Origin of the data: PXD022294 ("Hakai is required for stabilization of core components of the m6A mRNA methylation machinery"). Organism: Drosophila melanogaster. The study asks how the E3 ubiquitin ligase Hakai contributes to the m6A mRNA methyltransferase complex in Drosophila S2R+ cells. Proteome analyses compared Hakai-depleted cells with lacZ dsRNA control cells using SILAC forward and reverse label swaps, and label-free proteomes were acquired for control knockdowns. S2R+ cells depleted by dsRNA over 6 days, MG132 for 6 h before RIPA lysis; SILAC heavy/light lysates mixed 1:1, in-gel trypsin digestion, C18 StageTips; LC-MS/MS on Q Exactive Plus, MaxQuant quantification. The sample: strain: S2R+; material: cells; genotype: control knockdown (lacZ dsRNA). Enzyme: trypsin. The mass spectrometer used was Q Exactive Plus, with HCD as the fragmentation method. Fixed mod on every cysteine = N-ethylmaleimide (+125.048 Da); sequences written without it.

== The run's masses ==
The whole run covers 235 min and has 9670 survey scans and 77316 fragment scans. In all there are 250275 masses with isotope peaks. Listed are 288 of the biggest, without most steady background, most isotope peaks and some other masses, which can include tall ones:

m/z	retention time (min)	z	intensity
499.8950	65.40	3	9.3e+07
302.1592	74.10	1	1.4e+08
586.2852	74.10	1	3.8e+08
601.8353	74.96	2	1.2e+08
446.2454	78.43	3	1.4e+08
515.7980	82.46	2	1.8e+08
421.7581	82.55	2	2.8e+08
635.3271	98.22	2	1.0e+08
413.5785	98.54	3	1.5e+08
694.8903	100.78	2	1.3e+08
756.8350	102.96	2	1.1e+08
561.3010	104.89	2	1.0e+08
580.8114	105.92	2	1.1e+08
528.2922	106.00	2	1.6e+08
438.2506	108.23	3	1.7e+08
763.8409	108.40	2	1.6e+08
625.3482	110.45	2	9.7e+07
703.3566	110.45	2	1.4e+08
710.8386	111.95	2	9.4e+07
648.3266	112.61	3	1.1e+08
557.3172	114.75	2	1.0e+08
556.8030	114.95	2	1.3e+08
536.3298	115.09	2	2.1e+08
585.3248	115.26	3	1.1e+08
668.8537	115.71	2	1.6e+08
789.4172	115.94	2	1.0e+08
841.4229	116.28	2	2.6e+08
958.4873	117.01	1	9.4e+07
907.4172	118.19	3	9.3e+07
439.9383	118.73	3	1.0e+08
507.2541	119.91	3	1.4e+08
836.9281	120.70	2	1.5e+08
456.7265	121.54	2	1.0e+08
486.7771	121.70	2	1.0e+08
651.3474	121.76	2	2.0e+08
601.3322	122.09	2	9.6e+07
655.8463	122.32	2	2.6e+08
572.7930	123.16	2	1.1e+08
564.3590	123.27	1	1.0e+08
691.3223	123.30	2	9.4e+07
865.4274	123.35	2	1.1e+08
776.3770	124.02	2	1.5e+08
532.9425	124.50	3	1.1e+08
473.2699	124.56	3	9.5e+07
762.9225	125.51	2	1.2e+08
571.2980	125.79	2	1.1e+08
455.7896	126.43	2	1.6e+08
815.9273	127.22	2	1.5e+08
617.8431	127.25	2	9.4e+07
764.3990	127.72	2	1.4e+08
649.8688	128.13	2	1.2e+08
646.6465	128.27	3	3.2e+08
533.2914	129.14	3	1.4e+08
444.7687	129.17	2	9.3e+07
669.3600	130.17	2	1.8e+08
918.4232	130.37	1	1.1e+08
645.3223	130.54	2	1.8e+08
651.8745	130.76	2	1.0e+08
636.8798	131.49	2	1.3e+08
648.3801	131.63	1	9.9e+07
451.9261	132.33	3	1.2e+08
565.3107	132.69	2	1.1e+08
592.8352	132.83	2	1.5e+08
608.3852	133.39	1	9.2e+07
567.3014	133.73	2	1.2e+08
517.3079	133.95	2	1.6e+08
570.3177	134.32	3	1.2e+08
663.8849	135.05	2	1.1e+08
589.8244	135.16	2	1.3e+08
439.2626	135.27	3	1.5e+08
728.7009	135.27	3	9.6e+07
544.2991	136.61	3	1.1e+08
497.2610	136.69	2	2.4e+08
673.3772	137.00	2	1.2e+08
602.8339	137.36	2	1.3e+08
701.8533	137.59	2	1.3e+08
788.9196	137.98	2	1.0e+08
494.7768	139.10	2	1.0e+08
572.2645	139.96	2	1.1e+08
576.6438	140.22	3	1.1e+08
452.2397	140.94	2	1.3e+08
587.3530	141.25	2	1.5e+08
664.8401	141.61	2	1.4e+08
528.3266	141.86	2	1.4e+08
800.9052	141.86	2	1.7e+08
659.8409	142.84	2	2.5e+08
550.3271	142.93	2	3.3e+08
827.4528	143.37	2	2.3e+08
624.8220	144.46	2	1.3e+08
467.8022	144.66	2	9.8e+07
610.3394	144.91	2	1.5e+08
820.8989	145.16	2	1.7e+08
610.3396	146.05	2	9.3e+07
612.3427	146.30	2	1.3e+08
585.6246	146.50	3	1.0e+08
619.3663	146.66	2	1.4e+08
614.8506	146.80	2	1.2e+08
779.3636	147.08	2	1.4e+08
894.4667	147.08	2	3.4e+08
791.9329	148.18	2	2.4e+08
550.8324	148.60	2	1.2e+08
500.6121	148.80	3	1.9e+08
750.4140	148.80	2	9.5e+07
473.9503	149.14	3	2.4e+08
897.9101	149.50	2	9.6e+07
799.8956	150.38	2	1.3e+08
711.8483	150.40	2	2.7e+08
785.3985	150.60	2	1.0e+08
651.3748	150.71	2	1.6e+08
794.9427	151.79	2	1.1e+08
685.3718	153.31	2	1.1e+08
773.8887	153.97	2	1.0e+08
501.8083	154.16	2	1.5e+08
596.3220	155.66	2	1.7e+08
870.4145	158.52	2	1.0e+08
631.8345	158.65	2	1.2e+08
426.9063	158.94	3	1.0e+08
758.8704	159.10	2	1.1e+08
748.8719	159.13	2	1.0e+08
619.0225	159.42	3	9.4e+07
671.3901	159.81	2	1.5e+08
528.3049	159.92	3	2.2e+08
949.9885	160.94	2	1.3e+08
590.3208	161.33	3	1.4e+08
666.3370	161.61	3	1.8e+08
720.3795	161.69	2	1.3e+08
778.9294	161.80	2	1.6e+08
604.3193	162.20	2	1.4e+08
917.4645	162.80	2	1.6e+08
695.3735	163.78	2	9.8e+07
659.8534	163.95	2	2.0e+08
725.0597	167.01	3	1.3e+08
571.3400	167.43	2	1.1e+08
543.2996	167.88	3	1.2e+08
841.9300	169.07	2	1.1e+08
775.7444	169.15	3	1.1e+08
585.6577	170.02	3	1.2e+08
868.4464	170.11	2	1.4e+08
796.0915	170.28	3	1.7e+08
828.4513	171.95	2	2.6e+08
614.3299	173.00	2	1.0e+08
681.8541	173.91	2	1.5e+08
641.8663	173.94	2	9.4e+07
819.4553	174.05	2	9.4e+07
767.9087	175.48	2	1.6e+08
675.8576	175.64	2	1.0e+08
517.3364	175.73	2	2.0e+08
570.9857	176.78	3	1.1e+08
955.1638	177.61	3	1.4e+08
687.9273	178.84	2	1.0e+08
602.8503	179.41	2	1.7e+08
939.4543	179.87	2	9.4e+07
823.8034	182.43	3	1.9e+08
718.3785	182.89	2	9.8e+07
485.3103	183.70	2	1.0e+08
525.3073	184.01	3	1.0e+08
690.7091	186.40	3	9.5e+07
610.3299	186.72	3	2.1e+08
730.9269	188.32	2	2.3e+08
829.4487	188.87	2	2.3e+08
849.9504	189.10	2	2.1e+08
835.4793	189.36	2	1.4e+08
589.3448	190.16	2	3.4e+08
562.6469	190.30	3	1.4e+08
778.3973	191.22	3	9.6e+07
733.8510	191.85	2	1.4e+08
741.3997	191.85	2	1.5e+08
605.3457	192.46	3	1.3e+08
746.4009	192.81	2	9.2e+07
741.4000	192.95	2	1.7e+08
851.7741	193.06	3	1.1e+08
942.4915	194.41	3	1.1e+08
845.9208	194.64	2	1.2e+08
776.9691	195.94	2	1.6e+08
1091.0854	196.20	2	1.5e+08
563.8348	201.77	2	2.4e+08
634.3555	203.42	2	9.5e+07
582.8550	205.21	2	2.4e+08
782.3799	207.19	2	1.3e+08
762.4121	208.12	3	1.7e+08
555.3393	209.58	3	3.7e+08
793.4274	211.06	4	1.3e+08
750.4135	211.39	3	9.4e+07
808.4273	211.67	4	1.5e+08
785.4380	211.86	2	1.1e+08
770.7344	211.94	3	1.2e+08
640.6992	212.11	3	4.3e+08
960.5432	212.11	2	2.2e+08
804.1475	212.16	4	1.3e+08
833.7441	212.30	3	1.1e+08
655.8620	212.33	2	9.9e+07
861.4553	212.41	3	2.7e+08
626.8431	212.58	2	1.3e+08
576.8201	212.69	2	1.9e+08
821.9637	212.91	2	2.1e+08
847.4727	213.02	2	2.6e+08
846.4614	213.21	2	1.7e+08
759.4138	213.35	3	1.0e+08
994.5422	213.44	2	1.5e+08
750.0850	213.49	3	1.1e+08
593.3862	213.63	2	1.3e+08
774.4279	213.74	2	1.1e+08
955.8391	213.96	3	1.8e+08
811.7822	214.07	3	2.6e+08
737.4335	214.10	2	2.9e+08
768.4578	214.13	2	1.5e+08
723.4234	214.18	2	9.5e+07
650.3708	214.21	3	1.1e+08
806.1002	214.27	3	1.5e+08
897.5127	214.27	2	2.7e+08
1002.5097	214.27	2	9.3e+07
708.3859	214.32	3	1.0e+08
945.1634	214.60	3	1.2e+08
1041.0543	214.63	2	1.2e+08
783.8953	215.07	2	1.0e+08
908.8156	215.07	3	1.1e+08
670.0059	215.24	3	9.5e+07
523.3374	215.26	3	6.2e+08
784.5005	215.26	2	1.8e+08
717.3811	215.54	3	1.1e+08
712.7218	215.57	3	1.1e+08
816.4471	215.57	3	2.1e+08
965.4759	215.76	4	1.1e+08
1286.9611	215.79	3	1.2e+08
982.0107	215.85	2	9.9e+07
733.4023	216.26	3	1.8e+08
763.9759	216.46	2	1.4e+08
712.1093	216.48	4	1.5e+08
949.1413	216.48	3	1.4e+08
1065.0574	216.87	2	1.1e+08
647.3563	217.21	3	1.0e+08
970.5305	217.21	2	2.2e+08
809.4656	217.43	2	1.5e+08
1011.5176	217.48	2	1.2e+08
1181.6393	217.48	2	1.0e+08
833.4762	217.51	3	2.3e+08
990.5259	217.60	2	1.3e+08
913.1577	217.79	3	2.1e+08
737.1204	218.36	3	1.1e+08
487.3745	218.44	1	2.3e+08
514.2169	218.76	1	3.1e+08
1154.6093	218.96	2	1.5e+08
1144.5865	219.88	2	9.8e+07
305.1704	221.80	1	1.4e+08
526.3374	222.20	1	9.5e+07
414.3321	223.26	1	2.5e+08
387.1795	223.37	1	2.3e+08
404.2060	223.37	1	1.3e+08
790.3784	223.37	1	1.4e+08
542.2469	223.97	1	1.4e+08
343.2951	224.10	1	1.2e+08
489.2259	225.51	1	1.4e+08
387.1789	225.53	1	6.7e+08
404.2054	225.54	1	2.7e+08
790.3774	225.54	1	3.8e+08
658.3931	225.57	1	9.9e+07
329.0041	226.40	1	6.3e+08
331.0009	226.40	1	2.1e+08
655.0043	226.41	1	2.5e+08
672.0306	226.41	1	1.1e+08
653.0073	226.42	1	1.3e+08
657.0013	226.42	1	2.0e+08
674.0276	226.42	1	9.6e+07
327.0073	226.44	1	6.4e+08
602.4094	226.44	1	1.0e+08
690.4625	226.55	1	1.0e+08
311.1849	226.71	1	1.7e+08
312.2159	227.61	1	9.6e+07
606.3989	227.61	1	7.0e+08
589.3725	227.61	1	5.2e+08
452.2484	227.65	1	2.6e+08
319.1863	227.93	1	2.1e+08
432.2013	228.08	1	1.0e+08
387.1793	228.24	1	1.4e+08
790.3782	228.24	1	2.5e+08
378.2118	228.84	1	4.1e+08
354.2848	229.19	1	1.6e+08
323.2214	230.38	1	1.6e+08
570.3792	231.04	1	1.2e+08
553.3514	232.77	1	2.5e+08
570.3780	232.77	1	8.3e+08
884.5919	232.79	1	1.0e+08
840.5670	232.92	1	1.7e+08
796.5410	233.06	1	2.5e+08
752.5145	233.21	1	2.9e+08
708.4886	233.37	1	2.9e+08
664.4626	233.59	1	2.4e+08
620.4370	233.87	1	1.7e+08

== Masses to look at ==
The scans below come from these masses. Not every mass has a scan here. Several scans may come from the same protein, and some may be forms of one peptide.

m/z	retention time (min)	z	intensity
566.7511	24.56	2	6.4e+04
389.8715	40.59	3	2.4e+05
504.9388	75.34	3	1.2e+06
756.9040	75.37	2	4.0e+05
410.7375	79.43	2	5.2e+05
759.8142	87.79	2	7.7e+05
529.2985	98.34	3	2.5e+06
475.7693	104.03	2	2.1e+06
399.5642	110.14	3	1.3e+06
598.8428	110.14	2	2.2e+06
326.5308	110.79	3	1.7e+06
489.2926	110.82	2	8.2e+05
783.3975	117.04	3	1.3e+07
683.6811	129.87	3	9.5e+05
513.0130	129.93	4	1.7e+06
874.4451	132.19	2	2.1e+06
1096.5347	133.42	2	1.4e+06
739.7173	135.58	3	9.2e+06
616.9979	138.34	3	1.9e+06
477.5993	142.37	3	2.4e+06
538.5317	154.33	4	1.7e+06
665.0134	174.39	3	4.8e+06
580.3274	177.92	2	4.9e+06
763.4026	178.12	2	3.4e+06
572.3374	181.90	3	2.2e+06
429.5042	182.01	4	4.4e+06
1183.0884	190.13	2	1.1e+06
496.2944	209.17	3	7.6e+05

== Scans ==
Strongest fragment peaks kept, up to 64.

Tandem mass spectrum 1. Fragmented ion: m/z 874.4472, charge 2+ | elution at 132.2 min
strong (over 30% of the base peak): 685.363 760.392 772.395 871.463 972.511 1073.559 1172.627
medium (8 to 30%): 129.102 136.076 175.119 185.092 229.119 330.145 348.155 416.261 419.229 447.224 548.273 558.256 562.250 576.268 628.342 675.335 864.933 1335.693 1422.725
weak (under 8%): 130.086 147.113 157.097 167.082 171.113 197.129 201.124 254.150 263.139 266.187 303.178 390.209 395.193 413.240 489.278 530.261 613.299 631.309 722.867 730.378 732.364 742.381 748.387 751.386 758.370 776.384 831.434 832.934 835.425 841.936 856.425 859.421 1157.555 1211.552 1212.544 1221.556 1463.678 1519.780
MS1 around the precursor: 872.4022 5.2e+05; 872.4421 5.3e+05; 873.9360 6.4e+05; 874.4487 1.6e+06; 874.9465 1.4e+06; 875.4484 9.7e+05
First choice: LDPSYVTTVSGPDLQR
Reliability: 0.99
Source protein: Shattered (shtd, Q9VXV3)
Peak assignments: [(175.119, "y1"), (303.178, "y2"), (416.261, "y3"), (628.342, "y5"), (685.363, "y6"), (772.395, "y7"), (871.463, "y8"), (972.511, "y9"), (1073.559, "y10"), (1172.627, "y11"), (1335.693, "y12"), (1422.725, "y13"), (1519.780, "y14"), (760.392, "y14(2+)"), (229.119, "b2"), (576.268, "b5"), (675.335, "b6"), (776.384, "b7"), (751.386, "y14-H2O(2+)"), (395.193, "b4-H2O"), (558.256, "b5-H2O"), (758.370, "b7-H2O"), (859.421, "b8-H2O"), (201.124, "a2"), (548.273, "a5"), (748.387, "a7"), (157.097, "int. PS-CO"), (167.082, "int. PS-H2O"), (185.092, "int. PS"), (263.139, "int. YV"), (330.145, "int. PSY-H2O"), (348.155, "int. PSY"), (447.224, "int. PSYV"), (136.076, "Imm-Y")]

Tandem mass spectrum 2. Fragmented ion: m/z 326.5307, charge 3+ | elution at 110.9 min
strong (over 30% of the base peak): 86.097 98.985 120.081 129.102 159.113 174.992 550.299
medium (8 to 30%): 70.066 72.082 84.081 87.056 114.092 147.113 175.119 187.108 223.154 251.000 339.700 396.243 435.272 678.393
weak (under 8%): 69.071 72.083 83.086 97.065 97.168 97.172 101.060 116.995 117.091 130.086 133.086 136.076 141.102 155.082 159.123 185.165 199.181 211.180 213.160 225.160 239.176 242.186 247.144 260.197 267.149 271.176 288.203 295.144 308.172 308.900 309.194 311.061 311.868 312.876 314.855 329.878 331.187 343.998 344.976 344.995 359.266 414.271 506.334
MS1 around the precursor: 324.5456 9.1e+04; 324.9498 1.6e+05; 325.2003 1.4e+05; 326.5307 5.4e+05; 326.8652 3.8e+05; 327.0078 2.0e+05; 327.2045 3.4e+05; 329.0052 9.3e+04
First choice: SVIKDFLR
Reliability: 0.99
Source protein: Shattered (shtd, Q9VXV3)
Peak assignments: [(175.119, "y1"), (288.203, "y2"), (435.272, "y3"), (550.299, "y4"), (678.393, "y5"), (339.700, "y5(2+)"), (396.243, "y6(2+)"), (187.108, "b2"), (271.176, "y2-NH3"), (331.187, "y5-NH3(2+)"), (159.113, "a2"), (185.165, "int. VI-CO"), (213.160, "int. VI"), (242.186, "int. IK"), (72.082, "Imm-V"), (84.081, "Imm-K-NH3"), (86.097, "Imm-L/I"), (120.081, "Imm-F")]

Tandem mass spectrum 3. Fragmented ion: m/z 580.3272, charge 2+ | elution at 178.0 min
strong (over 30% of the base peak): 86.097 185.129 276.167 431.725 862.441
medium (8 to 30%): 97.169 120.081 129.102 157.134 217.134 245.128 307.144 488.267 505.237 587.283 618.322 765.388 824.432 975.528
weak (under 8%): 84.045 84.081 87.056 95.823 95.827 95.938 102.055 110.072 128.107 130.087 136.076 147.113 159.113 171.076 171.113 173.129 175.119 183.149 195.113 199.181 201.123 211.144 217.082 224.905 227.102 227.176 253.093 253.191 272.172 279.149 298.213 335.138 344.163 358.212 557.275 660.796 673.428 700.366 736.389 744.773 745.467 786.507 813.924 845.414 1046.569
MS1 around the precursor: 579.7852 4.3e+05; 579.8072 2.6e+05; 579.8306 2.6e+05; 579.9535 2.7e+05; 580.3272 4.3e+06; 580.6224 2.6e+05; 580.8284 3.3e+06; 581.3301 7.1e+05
First choice: IALPFLNDTR
Reliability: 0.99
Source protein: Shattered (shtd, Q9VXV3)
Peak assignments: [(175.119, "y1"), (276.167, "y2"), (505.237, "y4"), (618.322, "y5"), (765.388, "y6"), (862.441, "y7"), (431.725, "y7(2+)"), (975.528, "y8"), (488.267, "y8(2+)"), (1046.569, "y9"), (185.129, "b2"), (298.213, "b3"), (845.414, "y7-NH3"), (157.134, "a2"), (183.149, "int. LP-CO"), (211.144, "int. LP"), (217.082, "int. DT"), (217.134, "int. PF-CO"), (245.128, "int. PF"), (358.212, "int. LPF"), (587.283, "int. PFLND"), (86.097, "Imm-L/I"), (87.056, "Imm-N"), (120.081, "Imm-F")]

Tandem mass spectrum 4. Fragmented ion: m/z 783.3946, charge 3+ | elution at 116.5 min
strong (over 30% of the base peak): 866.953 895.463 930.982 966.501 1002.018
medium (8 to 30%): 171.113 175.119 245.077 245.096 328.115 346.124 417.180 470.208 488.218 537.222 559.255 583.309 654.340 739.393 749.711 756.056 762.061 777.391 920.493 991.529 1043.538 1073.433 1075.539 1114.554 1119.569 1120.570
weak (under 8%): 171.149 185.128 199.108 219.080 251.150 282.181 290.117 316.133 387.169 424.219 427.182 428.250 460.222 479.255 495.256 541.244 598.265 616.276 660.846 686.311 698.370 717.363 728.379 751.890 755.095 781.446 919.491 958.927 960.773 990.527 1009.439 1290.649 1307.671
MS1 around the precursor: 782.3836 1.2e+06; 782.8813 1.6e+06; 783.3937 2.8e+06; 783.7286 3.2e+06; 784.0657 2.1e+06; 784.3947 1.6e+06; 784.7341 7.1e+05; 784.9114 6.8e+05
First choice: TPM(ox)AAAGPASGIPSGSSSFVEVRR
Reliability: 0.90
Source protein: Shattered (shtd, Q9VXV3)
Peak assignments: [(175.119, "y1"), (1307.671, "y12"), (654.340, "y12(2+)"), (739.393, "y14(2+)"), (866.953, "y17(2+)"), (895.463, "y18(2+)"), (930.982, "y19(2+)"), (966.501, "y20(2+)"), (1002.018, "y21(2+)"), (1075.539, "y22(2+)"), (717.363, "y22(3+)"), (749.711, "y23(3+)"), (199.108, "b2"), (417.180, "b4"), (488.218, "b5"), (559.255, "b6"), (616.276, "b7"), (1290.649, "y12-NH3"), (1043.538, "y22-CH4SO(2+)"), (424.219, "b5-CH4SO"), (470.208, "b5-H2O"), (495.256, "b6-CH4SO"), (541.244, "b6-H2O"), (598.265, "b7-H2O"), (171.113, "a2"), (460.222, "a5"), (762.061, "prec-CH4SO(3+)"), (777.391, "prec-H2O(3+)"), (219.080, "int. M(ox)A"), (245.096, "int. PM(ox)"), (290.117, "int. M(ox)AA"), (316.133, "int. PM(ox)A"), (387.169, "int. PM(ox)AA")]

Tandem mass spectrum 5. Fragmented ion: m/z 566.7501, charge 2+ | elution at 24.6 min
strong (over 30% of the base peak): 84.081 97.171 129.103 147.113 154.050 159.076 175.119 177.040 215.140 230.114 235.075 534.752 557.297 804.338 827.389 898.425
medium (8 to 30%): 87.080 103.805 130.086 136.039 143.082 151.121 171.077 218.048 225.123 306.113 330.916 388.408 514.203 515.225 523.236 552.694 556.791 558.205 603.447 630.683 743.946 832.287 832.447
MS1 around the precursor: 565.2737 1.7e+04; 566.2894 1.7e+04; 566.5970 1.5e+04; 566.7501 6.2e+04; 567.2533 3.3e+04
First choice: SM(ox)AGNSFSSTK
Reliability: 0.80
Source protein: Shattered (shtd, Q9VXV3), if the peptide is right
Peak assignments: [(147.113, "y1"), (827.389, "y8"), (898.425, "y9"), (523.236, "y10(2+)"), (235.075, "b2"), (306.113, "b3"), (129.103, "y1-H2O"), (130.086, "y1-NH3"), (171.077, "b2-CH4SO"), (534.752, "prec-CH4SO(2+)"), (84.081, "Imm-K-NH3")]

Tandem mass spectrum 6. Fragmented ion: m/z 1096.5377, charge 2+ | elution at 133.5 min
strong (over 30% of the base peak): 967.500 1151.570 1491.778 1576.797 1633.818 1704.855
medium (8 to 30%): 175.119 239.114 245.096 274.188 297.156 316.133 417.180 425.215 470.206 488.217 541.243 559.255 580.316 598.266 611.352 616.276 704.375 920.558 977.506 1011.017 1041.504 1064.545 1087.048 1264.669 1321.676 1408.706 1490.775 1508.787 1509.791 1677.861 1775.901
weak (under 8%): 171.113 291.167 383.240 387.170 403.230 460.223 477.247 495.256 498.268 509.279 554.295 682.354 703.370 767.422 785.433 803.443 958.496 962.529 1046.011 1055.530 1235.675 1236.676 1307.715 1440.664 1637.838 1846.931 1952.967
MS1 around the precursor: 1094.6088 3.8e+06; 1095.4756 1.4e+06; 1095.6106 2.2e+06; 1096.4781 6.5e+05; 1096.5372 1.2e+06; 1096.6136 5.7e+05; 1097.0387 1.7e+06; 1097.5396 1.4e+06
Compared with scan 4, the neutral mass is about 156.10 Da lighter. Recurring here: that scan's b4, b5, b6, b7 and y1. Shifted by that mass: that scan's y12 to 1151.570 (y11 here).
First choice: TPM(ox)AAAGPASGIPSGSSSFVEVR
Reliability: 0.99
Source protein: Shattered (shtd, Q9VXV3)
Peak assignments: [(175.119, "y1"), (274.188, "y2"), (403.230, "y3"), (1151.570, "y11"), (1321.676, "y13"), (1408.706, "y14"), (1576.797, "y16"), (1633.818, "y17"), (1704.855, "y18"), (1775.901, "y19"), (1846.931, "y20"), (1046.011, "y22(2+)"), (417.180, "b4"), (488.217, "b5"), (559.255, "b6"), (616.276, "b7"), (1041.504, "b12"), (470.206, "b5-H2O"), (495.256, "b6-CH4SO"), (541.243, "b6-H2O"), (598.266, "b7-H2O"), (977.506, "b12-CH4SO"), (171.113, "a2"), (460.223, "a5"), (1064.545, "prec-CH4SO(2+)"), (245.096, "int. PM(ox)"), (297.156, "int. AAGP"), (316.133, "int. PM(ox)A"), (387.170, "int. PM(ox)AA")]

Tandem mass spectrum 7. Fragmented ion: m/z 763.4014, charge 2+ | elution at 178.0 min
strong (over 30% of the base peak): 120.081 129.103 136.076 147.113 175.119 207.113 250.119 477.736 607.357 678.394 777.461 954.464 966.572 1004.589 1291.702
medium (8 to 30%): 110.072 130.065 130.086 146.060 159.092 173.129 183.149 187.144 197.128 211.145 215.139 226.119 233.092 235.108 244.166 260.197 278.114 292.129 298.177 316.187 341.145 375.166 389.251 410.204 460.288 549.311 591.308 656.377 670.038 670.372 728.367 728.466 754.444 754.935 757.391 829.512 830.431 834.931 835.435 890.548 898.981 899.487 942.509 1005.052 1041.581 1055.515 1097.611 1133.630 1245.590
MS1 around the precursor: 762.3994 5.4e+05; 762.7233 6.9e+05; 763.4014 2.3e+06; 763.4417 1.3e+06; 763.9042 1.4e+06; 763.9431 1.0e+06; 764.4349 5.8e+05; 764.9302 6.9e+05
First choice: YAGTENLVAFATLR
Reliability: 0.99
Source protein: Shattered (shtd, Q9VXV3)
Peak assignments: [(175.119, "y1"), (389.251, "y3"), (460.288, "y4"), (607.357, "y5"), (678.394, "y6"), (777.461, "y7"), (890.548, "y8"), (1004.589, "y9"), (1133.630, "y10"), (1291.702, "y12"), (235.108, "b2"), (292.129, "b3"), (375.166, "b4-H2O"), (207.113, "a2"), (120.081, "Imm-F"), (136.076, "Imm-Y")]

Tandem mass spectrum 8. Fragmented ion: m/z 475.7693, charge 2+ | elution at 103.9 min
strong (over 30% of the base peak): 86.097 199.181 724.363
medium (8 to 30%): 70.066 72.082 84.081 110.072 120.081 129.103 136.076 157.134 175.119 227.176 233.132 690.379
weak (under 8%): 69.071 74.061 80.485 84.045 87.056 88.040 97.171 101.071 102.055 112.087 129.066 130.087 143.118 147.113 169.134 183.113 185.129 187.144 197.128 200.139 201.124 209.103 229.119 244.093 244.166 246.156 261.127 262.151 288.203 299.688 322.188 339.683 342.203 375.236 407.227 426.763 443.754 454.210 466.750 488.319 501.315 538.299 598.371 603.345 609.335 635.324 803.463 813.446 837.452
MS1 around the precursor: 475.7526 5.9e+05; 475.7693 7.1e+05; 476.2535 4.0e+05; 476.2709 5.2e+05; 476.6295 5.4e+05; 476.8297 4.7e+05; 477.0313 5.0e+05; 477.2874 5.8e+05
First choice: LIDAYLSR
Reliability: 0.99
Source protein: Shattered (shtd, Q9VXV3)
Peak assignments: [(175.119, "y1"), (262.151, "y2"), (375.236, "y3"), (538.299, "y4"), (609.335, "y5"), (724.363, "y6"), (837.452, "y7"), (227.176, "b2"), (342.203, "b3"), (199.181, "a2"), (183.113, "int. LS-H2O"), (201.124, "int. LS"), (229.119, "int. ID"), (86.097, "Imm-L/I"), (88.040, "Imm-D"), (112.087, "Imm-R-NH3"), (136.076, "Imm-Y")]
Probable co-eluting peptide: M(ox)LSDILSR, 2+, precursor 475.75. Ions: b2 261.127, y4 488.319, y5 603.345, y6 690.379, y7 803.463

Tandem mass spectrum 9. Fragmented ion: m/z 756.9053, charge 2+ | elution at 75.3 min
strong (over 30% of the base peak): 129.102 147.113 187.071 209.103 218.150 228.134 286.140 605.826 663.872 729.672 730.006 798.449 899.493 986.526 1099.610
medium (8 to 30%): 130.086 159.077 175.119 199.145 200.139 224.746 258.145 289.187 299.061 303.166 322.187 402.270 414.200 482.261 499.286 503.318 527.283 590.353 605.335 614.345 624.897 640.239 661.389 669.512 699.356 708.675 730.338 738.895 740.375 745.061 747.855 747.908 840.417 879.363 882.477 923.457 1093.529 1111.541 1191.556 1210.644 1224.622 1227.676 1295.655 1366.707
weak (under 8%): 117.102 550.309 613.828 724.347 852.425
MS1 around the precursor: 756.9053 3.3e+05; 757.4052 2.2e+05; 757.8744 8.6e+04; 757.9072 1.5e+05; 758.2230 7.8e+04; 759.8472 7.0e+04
First choice: GEVQLSTHASTLAAK
Reliability: 0.99
Source protein: Shattered (shtd, Q9VXV3)
Peak assignments: [(147.113, "y1"), (218.150, "y2"), (289.187, "y3"), (402.270, "y4"), (503.318, "y5"), (590.353, "y6"), (661.389, "y7"), (798.449, "y8"), (899.493, "y9"), (986.526, "y10"), (1099.610, "y11"), (550.309, "y11(2+)"), (1227.676, "y12"), (614.345, "y12(2+)"), (663.872, "y13(2+)"), (187.071, "b2"), (286.140, "b3"), (414.200, "b4"), (527.283, "b5"), (852.425, "b8"), (923.457, "b9"), (1111.541, "b11"), (1224.622, "b12"), (1295.655, "b13"), (1366.707, "b14"), (129.102, "y1-H2O"), (130.086, "y1-NH3"), (200.139, "y2-H2O"), (882.477, "y9-NH3"), (1210.644, "y12-NH3"), (605.335, "y12-H2O(2+)"), (605.826, "y12-NH3(2+)"), (1093.529, "b11-H2O"), (159.077, "a2"), (258.145, "a3"), (499.286, "a5"), (209.103, "int. HA"), (228.134, "int. VQ")]

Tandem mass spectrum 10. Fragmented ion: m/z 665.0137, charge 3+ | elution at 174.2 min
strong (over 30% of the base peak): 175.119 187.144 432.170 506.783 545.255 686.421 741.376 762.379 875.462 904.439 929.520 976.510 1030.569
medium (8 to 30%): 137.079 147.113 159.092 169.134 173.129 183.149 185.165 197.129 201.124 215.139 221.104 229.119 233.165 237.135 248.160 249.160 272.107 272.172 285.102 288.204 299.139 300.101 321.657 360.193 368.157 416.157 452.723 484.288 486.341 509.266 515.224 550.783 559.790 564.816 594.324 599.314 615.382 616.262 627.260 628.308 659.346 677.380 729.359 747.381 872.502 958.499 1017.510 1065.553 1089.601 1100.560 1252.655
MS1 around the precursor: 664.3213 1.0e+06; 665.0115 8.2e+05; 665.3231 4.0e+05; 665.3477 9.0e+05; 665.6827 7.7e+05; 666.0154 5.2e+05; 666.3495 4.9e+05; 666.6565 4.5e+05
First choice: M(ox)HFLPVYLTLYDHVTK
Reliability: 0.99
Source protein: Shattered (shtd, Q9VXV3)
Peak assignments: [(147.113, "y1"), (248.160, "y2"), (484.288, "y4"), (599.314, "y5"), (762.379, "y6"), (875.462, "y7"), (976.510, "y8"), (1089.601, "y9"), (1252.655, "y10"), (285.102, "b2"), (432.170, "b3"), (545.255, "b4"), (321.657, "b5(2+)"), (741.376, "b6"), (904.439, "b7"), (452.723, "b7(2+)"), (509.266, "b8(2+)"), (559.790, "b9(2+)"), (958.499, "y8-H2O"), (221.104, "b2-CH4SO"), (677.380, "b6-CH4SO"), (1100.560, "b9-H2O"), (550.783, "b9-H2O(2+)"), (169.134, "int. PV-CO"), (173.129, "int. VT-CO"), (187.144, "int. LT-CO"), (197.129, "int. PV"), (201.124, "int. VT"), (215.139, "int. LT"), (237.135, "int. HV"), (360.193, "int. PVY"), (416.157, "int. YDH"), (515.224, "int. YDHV")]

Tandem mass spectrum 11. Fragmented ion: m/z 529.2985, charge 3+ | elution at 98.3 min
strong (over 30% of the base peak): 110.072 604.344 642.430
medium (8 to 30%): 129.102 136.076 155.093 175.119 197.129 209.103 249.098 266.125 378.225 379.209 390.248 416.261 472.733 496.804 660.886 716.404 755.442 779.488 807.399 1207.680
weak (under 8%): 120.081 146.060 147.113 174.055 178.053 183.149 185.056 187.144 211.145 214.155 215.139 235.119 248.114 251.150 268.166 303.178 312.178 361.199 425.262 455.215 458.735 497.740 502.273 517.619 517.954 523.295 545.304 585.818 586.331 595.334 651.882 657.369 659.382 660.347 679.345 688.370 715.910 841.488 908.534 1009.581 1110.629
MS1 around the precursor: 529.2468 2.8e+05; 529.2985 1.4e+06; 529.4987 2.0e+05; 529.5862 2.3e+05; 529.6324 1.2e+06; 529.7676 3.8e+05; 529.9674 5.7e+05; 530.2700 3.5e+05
First choice: HQLPTTEHLLLQR
Reliability: 0.99
Source protein: Shattered (shtd, Q9VXV3)
Peak assignments: [(175.119, "y1"), (303.178, "y2"), (416.261, "y3"), (642.430, "y5"), (779.488, "y6"), (390.248, "y6(2+)"), (908.534, "y7"), (1009.581, "y8"), (1110.629, "y9"), (1207.680, "y10"), (604.344, "y10(2+)"), (660.886, "y11(2+)"), (266.125, "b2"), (379.209, "b3"), (807.399, "b7"), (472.733, "b8(2+)"), (585.818, "b10(2+)"), (595.334, "y10-H2O(2+)"), (651.882, "y11-H2O(2+)"), (715.910, "y12-H2O(2+)"), (716.404, "y12-NH3(2+)"), (248.114, "b2-H2O"), (249.098, "b2-NH3"), (361.199, "b3-H2O"), (660.347, "b6-H2O"), (523.295, "prec-H2O(3+)"), (183.149, "int. LP-CO"), (211.145, "int. LP"), (251.150, "int. HL"), (679.345, "int. PTTEHL"), (110.072, "Imm-H")]

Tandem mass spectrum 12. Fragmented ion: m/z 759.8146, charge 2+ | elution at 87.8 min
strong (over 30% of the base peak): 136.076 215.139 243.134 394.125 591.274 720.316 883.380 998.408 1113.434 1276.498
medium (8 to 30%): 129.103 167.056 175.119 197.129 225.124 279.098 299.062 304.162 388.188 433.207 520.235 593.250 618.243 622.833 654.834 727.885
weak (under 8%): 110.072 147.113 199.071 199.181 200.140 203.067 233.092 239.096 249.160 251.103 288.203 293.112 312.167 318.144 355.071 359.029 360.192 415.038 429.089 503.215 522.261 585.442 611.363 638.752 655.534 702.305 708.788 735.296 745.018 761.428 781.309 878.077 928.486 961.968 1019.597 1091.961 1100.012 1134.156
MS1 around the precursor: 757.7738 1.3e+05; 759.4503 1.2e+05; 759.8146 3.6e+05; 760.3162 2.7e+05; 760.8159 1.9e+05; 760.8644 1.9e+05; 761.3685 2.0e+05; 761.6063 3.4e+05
First choice: ELYDDYEASEER
Reliability: 0.99
Source protein: Shattered (shtd, Q9VXV3)
Peak assignments: [(175.119, "y1"), (304.162, "y2"), (433.207, "y3"), (520.235, "y4"), (591.274, "y5"), (720.316, "y6"), (883.380, "y7"), (998.408, "y8"), (1113.434, "y9"), (1276.498, "y10"), (638.752, "y10(2+)"), (243.134, "b2"), (702.305, "y6-H2O"), (225.124, "b2-H2O"), (388.188, "b3-H2O"), (503.215, "b4-H2O"), (618.243, "b5-H2O"), (781.309, "b6-H2O"), (215.139, "a2"), (251.103, "int. YD-CO"), (279.098, "int. YD"), (293.112, "int. YE"), (394.125, "int. YDD"), (136.076, "Imm-Y")]

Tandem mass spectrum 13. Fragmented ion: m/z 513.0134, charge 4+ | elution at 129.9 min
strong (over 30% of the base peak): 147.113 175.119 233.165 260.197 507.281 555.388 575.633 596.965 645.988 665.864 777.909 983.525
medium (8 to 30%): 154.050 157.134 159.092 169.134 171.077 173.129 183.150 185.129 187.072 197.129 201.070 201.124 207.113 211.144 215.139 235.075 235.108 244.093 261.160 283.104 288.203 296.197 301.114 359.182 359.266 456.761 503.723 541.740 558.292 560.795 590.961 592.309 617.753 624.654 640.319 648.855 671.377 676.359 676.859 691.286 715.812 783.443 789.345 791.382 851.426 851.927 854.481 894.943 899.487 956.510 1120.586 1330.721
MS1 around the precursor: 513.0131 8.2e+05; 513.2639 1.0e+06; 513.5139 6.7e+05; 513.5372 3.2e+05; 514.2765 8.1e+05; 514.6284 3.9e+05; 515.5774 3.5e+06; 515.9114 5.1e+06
First choice: LFSM(ox)SHPLHEACPVVLK
Reliability: 0.99
Source protein: Shattered (shtd, Q9VXV3)
Peak assignments: [(147.113, "y1"), (260.197, "y2"), (359.266, "y3"), (555.388, "y5"), (783.443, "y6"), (854.481, "y7"), (983.525, "y8"), (1120.586, "y9"), (560.795, "y9(2+)"), (1330.721, "y11"), (665.864, "y11(2+)"), (777.909, "y13(2+)"), (851.426, "y14(2+)"), (894.943, "y15(2+)"), (596.965, "y15(3+)"), (645.988, "y16(3+)"), (261.160, "b2"), (233.165, "a2"), (169.134, "int. PV-CO"), (183.150, "int. PL-CO"), (197.129, "int. PV"), (207.113, "int. FS-CO"), (211.144, "int. PL"), (235.075, "int. SM(ox)"), (235.108, "int. FS"), (296.197, "int. PVV"), (851.927, "y14(2+) M+1")]

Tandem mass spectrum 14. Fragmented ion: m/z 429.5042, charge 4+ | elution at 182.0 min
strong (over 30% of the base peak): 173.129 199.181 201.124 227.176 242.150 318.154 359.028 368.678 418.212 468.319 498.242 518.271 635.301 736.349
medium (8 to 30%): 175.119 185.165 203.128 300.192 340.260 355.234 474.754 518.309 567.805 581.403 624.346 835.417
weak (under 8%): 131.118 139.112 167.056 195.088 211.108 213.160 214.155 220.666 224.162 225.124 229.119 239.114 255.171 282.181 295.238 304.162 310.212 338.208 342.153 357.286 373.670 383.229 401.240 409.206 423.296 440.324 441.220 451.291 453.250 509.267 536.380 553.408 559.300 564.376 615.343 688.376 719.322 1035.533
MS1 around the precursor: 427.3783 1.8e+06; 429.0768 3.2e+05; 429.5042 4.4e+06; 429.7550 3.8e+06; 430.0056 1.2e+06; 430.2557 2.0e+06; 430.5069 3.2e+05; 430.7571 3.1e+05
First choice: ILLQLVSLVTHGHER
Reliability: 0.99
Source protein: Shattered (shtd, Q9VXV3)
Peak assignments: [(175.119, "y1"), (304.162, "y2"), (441.220, "y3"), (498.242, "y4"), (635.301, "y5"), (318.154, "y5(2+)"), (736.349, "y6"), (368.678, "y6(2+)"), (835.417, "y7"), (418.212, "y7(2+)"), (474.754, "y8(2+)"), (1035.533, "y9"), (518.271, "y9(2+)"), (567.805, "y10(2+)"), (624.346, "y11(2+)"), (688.376, "y12(2+)"), (227.176, "b2"), (340.260, "b3"), (468.319, "b4"), (581.403, "b5"), (719.322, "y6-NH3"), (409.206, "y7-H2O(2+)"), (509.267, "y9-H2O(2+)"), (615.343, "y11-H2O(2+)"), (451.291, "b4-NH3"), (564.376, "b5-NH3"), (199.181, "a2"), (440.324, "a4"), (553.408, "a5"), (173.129, "int. SL-CO"), (185.165, "int. LV-CO"), (195.088, "int. HG"), (201.124, "int. SL"), (213.160, "int. LV"), (214.155, "int. LQ-CO"), (239.114, "int. TH"), (242.150, "int. LQ"), (282.181, "int. LVS-H2O"), (300.192, "int. LVS"), (355.234, "int. LLQ"), (401.240, "int. SLVT")]

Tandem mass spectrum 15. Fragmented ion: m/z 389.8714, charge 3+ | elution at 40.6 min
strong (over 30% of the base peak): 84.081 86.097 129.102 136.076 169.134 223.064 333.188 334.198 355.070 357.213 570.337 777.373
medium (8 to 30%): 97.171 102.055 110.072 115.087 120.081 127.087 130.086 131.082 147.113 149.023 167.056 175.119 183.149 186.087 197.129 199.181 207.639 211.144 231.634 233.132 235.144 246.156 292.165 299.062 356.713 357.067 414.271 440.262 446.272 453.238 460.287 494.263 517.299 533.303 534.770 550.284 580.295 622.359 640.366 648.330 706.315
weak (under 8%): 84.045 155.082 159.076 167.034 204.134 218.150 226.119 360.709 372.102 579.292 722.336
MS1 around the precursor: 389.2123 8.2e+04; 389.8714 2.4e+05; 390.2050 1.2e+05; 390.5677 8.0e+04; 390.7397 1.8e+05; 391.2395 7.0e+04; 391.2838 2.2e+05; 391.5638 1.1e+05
First choice: VYKEDSLSAR
Reliability: 0.99
Source protein: Shattered (shtd, Q9VXV3)
Peak assignments: [(175.119, "y1"), (246.156, "y2"), (333.188, "y3"), (446.272, "y4"), (533.303, "y5"), (648.330, "y6"), (777.373, "y7"), (453.238, "y8(2+)"), (534.770, "y9(2+)"), (722.336, "b6"), (235.144, "a2"), (84.045, "Imm-E-H2O"), (84.081, "Imm-K-NH3"), (86.097, "Imm-L/I"), (102.055, "Imm-E"), (136.076, "Imm-Y")]

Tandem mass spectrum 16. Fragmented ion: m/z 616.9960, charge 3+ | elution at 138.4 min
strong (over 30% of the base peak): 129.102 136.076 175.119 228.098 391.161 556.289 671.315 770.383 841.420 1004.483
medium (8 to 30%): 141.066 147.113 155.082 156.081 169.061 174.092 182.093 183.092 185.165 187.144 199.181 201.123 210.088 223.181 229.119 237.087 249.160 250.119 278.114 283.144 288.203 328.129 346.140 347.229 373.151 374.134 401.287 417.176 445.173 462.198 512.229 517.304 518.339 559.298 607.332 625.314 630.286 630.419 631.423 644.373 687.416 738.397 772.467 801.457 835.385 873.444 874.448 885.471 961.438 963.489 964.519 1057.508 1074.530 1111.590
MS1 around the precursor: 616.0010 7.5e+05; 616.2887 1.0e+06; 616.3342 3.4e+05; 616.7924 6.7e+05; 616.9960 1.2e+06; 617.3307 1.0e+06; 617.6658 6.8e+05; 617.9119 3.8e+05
First choice: HQVM(ox)LLFYNAVVKDR
Reliability: 0.99
Source protein: Shattered (shtd, Q9VXV3)
Peak assignments: [(175.119, "y1"), (517.304, "y4"), (687.416, "y6"), (801.457, "y7"), (964.519, "y8"), (1111.590, "y9"), (512.229, "b4"), (625.314, "b5"), (738.397, "b6"), (885.471, "b7"), (136.076, "Imm-Y")]

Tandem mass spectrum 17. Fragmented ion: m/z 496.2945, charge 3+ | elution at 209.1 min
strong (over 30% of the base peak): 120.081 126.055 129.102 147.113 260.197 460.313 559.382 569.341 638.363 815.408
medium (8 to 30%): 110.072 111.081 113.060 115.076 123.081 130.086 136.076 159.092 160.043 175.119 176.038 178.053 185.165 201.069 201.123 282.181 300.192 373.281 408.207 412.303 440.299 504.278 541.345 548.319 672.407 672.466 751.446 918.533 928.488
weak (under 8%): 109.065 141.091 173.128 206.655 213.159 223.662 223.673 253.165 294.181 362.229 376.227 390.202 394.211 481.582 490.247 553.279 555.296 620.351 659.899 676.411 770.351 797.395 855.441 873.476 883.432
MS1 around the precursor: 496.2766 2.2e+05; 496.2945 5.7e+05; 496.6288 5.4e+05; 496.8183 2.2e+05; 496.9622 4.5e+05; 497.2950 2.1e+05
First choice: unknown

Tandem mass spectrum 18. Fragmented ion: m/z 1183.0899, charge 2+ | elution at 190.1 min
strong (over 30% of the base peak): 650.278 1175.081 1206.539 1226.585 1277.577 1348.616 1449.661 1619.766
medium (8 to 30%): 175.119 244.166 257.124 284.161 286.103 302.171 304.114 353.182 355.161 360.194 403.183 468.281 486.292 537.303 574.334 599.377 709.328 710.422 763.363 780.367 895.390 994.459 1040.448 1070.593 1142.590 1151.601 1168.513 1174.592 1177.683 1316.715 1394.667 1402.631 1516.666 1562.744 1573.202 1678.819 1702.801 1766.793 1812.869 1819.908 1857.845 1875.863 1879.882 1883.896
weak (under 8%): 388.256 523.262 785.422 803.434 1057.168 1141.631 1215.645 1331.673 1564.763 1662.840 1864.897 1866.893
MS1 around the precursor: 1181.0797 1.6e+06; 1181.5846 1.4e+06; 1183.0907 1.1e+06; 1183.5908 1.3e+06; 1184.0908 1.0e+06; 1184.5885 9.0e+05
First choice: STLLALM(ox)GLTAAPDVDAGENYAR
Reliability: 0.99
Source protein: Shattered (shtd, Q9VXV3)
Peak assignments: [(175.119, "y1"), (523.262, "y4"), (709.328, "y6"), (780.367, "y7"), (895.390, "y8"), (994.459, "y9"), (1206.539, "y11"), (1277.577, "y12"), (1348.616, "y13"), (1449.661, "y14"), (1562.744, "y15"), (1619.766, "y16"), (1766.793, "y17"), (1879.882, "y18"), (302.171, "b3"), (486.292, "b5"), (599.377, "b6"), (803.434, "b8"), (1702.801, "y17-CH4SO"), (284.161, "b3-H2O"), (468.281, "b5-H2O"), (785.422, "b8-H2O"), (1070.593, "b11-H2O"), (1141.631, "b12-H2O"), (355.161, "int. AAPD")]

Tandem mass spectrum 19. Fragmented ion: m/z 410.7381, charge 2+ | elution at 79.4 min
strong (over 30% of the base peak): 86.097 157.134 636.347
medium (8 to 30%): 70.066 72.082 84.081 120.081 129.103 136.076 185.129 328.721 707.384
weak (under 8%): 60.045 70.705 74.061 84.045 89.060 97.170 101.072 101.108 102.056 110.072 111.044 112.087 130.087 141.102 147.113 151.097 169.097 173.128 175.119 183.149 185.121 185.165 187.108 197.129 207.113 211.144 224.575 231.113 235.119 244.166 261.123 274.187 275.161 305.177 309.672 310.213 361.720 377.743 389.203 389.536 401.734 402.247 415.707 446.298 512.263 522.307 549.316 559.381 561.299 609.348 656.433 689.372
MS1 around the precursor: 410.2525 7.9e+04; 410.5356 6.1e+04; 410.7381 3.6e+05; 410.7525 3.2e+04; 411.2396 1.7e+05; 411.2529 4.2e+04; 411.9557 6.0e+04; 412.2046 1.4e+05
First choice: LASFQVR
Reliability: 0.99
Source protein: Shattered (shtd, Q9VXV3)
Peak assignments: [(175.119, "y1"), (274.187, "y2"), (402.247, "y3"), (549.316, "y4"), (275.161, "y4(2+)"), (636.347, "y5"), (707.384, "y6"), (185.129, "b2"), (309.672, "y5-H2O(2+)"), (689.372, "y6-H2O"), (157.134, "a2"), (244.166, "a3"), (401.734, "prec-H2O(2+)"), (60.045, "Imm-S"), (72.082, "Imm-V"), (84.045, "Imm-Q-NH3"), (86.097, "Imm-L/I"), (101.072, "Imm-Q"), (112.087, "Imm-R-NH3"), (120.081, "Imm-F")]

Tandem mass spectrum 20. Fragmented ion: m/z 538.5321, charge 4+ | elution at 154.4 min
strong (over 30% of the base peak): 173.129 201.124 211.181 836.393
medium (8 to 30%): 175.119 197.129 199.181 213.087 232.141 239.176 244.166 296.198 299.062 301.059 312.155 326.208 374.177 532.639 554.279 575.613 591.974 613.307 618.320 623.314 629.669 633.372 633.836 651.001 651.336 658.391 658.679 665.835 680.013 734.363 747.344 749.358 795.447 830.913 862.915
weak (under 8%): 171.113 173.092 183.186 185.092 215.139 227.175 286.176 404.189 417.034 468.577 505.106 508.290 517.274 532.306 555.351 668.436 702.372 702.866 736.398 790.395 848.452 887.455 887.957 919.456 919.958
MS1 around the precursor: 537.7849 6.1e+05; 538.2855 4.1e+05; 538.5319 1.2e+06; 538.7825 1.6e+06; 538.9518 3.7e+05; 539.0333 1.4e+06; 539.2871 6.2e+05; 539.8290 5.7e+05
First choice: LSLLGAEHGAM(ox)M(ox)LHQELLR
Reliability: 0.99
Source protein: Shattered (shtd, Q9VXV3)
Peak assignments: [(175.119, "y1"), (658.391, "y5"), (795.447, "y6"), (665.835, "y11(2+)"), (734.363, "y12(2+)"), (862.915, "y15(2+)"), (575.613, "y15(3+)"), (919.456, "y16(2+)"), (613.307, "y16(3+)"), (651.001, "y17(3+)"), (680.013, "y18(3+)"), (201.124, "b2"), (555.351, "b6"), (633.836, "y11-CH4SO(2+)"), (830.913, "y15-CH4SO(2+)"), (887.455, "y16-CH4SO(2+)"), (296.198, "b3-H2O"), (173.129, "a2"), (651.336, "y17(3+) M+1"), (887.957, "y16-CH4SO(2+) M+1"), (919.958, "y16(2+) M+1")]

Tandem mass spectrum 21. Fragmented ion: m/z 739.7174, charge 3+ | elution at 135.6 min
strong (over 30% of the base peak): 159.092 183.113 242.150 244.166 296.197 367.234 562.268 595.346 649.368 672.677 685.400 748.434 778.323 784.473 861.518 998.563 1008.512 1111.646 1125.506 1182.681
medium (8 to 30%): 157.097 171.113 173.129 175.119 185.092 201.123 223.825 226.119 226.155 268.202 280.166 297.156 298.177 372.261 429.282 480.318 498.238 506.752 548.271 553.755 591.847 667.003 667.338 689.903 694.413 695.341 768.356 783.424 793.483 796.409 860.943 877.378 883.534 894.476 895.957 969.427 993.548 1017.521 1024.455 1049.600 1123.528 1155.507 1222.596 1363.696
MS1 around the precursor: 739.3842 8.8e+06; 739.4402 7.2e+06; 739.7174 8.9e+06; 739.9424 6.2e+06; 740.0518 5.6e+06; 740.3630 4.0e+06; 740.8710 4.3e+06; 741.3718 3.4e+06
First choice: ISPQAQDIDSNWIVYNKPK at M+1
Reliability: 0.99
Source protein: Shattered (shtd, Q9VXV3)
Peak assignments: [(244.166, "y2"), (372.261, "y3"), (649.368, "y5"), (748.434, "y6"), (861.518, "y7"), (1363.696, "y11"), (796.409, "y13(2+)"), (895.957, "y15(2+)"), (1008.512, "y17(2+)"), (672.677, "y17(3+)"), (201.123, "b2"), (298.177, "b3"), (226.155, "y2-H2O"), (183.113, "b2-H2O"), (280.166, "b3-H2O"), (173.129, "a2"), (297.156, "int. PQA"), (159.092, "Imm-W")]

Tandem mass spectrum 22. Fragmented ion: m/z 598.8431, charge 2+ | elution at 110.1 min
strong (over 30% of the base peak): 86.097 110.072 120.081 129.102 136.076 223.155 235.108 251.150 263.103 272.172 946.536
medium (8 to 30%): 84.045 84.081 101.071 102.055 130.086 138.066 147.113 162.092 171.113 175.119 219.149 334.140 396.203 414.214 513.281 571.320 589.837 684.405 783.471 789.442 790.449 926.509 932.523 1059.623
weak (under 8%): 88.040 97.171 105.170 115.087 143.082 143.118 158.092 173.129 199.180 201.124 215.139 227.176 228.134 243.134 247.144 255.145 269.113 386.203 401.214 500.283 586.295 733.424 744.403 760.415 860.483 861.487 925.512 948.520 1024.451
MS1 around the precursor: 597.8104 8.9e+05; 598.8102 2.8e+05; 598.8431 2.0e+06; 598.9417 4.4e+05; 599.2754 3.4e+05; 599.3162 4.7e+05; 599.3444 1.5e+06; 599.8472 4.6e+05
First choice: HLYVLAVEPR
Reliability: 0.99
Source protein: Shattered (shtd, Q9VXV3)
Peak assignments: [(175.119, "y1"), (272.172, "y2"), (401.214, "y3"), (500.283, "y4"), (571.320, "y5"), (684.405, "y6"), (783.471, "y7"), (946.536, "y8"), (1059.623, "y9"), (251.150, "b2"), (414.214, "b3"), (513.281, "b4"), (925.512, "b8"), (158.092, "y1-NH3"), (255.145, "y2-NH3"), (396.203, "b3-H2O"), (223.155, "a2"), (589.837, "prec-H2O(2+)"), (143.118, "int. AV-CO"), (171.113, "int. AV"), (84.045, "Imm-E-H2O"), (86.097, "Imm-L/I"), (102.055, "Imm-E"), (110.072, "Imm-H"), (136.076, "Imm-Y")]

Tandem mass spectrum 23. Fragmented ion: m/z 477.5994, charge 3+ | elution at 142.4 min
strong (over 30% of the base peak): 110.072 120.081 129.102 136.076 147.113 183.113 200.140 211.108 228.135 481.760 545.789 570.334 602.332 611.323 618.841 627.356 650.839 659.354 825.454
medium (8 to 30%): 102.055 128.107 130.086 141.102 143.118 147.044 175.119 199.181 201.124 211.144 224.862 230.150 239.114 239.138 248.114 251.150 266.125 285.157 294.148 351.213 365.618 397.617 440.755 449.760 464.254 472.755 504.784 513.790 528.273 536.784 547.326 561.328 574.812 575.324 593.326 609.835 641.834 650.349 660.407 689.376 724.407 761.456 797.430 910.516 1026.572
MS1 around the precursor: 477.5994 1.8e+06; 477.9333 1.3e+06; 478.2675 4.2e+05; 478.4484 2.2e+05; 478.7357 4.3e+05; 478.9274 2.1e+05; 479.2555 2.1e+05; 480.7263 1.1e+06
First choice: LNLGAHTIFGLM(ox)K
Reliability: 0.99
Source protein: Shattered (shtd, Q9VXV3)
Peak assignments: [(147.113, "y1"), (294.148, "y2"), (464.254, "y4"), (611.323, "y5"), (724.407, "y6"), (825.454, "y7"), (481.760, "y8(2+)"), (545.789, "y10(2+)"), (602.332, "y11(2+)"), (659.354, "y12(2+)"), (228.135, "b2"), (129.102, "y1-H2O"), (130.086, "y1-NH3"), (230.150, "y2-CH4SO"), (547.326, "y5-CH4SO"), (660.407, "y6-CH4SO"), (761.456, "y7-CH4SO"), (449.760, "y8-CH4SO(2+)"), (472.755, "y8-H2O(2+)"), (1026.572, "y10-CH4SO"), (513.790, "y10-CH4SO(2+)"), (536.784, "y10-H2O(2+)"), (570.334, "y11-CH4SO(2+)"), (593.326, "y11-H2O(2+)"), (627.356, "y12-CH4SO(2+)"), (650.349, "y12-H2O(2+)"), (650.839, "y12-NH3(2+)"), (211.108, "b2-NH3"), (689.376, "b7-H2O"), (200.140, "a2"), (239.114, "int. HT"), (266.125, "int. GAH"), (285.157, "int. NLG"), (110.072, "Imm-H"), (120.081, "Imm-F")]

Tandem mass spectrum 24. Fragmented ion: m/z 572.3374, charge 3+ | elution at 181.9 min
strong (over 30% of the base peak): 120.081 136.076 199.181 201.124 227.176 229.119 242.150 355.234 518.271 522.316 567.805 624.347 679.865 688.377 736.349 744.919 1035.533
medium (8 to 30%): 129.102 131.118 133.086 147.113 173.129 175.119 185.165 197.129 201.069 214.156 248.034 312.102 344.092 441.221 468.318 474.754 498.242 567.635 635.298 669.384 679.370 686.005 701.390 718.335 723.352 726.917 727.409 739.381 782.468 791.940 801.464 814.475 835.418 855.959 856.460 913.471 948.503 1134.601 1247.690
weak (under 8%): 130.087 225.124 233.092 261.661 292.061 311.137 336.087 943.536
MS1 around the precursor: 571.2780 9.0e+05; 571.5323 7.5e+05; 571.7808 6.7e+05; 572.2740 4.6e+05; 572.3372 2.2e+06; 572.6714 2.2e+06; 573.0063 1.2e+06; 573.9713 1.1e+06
The same neutral mass as scan 14, at another charge and at about the same time. Recurring here: that scan's y6, y7, y8(2+), y9, y9(2+), y10(2+), y11(2+) and y12(2+).
First choice: ILLQLVSLVTHGHER
Reliability: 0.99
Source protein: Shattered (shtd, Q9VXV3)
Peak assignments: [(175.119, "y1"), (441.221, "y3"), (498.242, "y4"), (635.298, "y5"), (736.349, "y6"), (835.418, "y7"), (948.503, "y8"), (474.754, "y8(2+)"), (1035.533, "y9"), (518.271, "y9(2+)"), (1134.601, "y10"), (567.805, "y10(2+)"), (1247.690, "y11"), (624.347, "y11(2+)"), (688.377, "y12(2+)"), (744.919, "y13(2+)"), (801.464, "y14(2+)"), (227.176, "b2"), (468.318, "b4"), (718.335, "y6-H2O"), (679.370, "y12-H2O(2+)"), (679.865, "y12-NH3(2+)"), (199.181, "a2"), (173.129, "int. SL-CO"), (201.124, "int. SL"), (214.156, "int. LQ-CO"), (242.150, "int. LQ"), (355.234, "int. LLQ")]

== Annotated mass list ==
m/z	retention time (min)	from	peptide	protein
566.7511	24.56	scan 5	SM(ox)AGNSFSSTK (uncertain)	shtd, if the peptide is right
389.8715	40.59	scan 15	VYKEDSLSAR	shtd
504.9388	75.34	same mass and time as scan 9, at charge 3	GEVQLSTHASTLAAK	shtd
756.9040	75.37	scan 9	GEVQLSTHASTLAAK	shtd
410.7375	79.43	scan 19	LASFQVR	shtd
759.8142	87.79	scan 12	ELYDDYEASEER	shtd
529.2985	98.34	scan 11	HQLPTTEHLLLQR	shtd
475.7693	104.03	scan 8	LIDAYLSR	shtd
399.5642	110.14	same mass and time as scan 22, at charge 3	HLYVLAVEPR	shtd
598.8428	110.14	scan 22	HLYVLAVEPR	shtd
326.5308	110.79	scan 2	SVIKDFLR	shtd
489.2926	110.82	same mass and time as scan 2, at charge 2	SVIKDFLR	shtd
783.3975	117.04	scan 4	TPM(ox)AAAGPASGIPSGSSSFVEVRR	shtd
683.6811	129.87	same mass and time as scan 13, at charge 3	LFSM(ox)SHPLHEACPVVLK	shtd
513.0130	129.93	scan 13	LFSM(ox)SHPLHEACPVVLK	shtd
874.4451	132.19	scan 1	LDPSYVTTVSGPDLQR	shtd
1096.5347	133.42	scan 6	TPM(ox)AAAGPASGIPSGSSSFVEVR	shtd
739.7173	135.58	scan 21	ISPQAQDIDSNWIVYNKPK at M+1	shtd
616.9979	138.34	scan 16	HQVM(ox)LLFYNAVVKDR	shtd
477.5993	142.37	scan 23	LNLGAHTIFGLM(ox)K	shtd
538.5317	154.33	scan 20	LSLLGAEHGAM(ox)M(ox)LHQELLR	shtd
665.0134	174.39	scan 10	M(ox)HFLPVYLTLYDHVTK	shtd
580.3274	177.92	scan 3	IALPFLNDTR	shtd
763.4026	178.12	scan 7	YAGTENLVAFATLR	shtd
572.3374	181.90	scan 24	ILLQLVSLVTHGHER	shtd
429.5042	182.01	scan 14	ILLQLVSLVTHGHER	shtd
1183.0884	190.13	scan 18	STLLALM(ox)GLTAAPDVDAGENYAR	shtd
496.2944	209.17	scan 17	unassigned	-

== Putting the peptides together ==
- Scans 1, 2, 3, 4, 6, 7, 8, 9, 10, 11, 12, 13, 14, 15, 16, 18, 19, 20, 21, 22, 23 and 24: 21 peptides of Shattered (shtd, Q9VXV3). These scans cover residues 33-45, 70-81, 253-269, 489-503, 571-594, 658-667, 715-737, 883-901, 936-950, 1060-1069, 1218-1236, 1420-1426, 1551-1572, 1686-1695, 1846-1876, 1889-1896, 1941-1956 and 1993-2005 of its 2030 residues. Scan 5 may belong here too.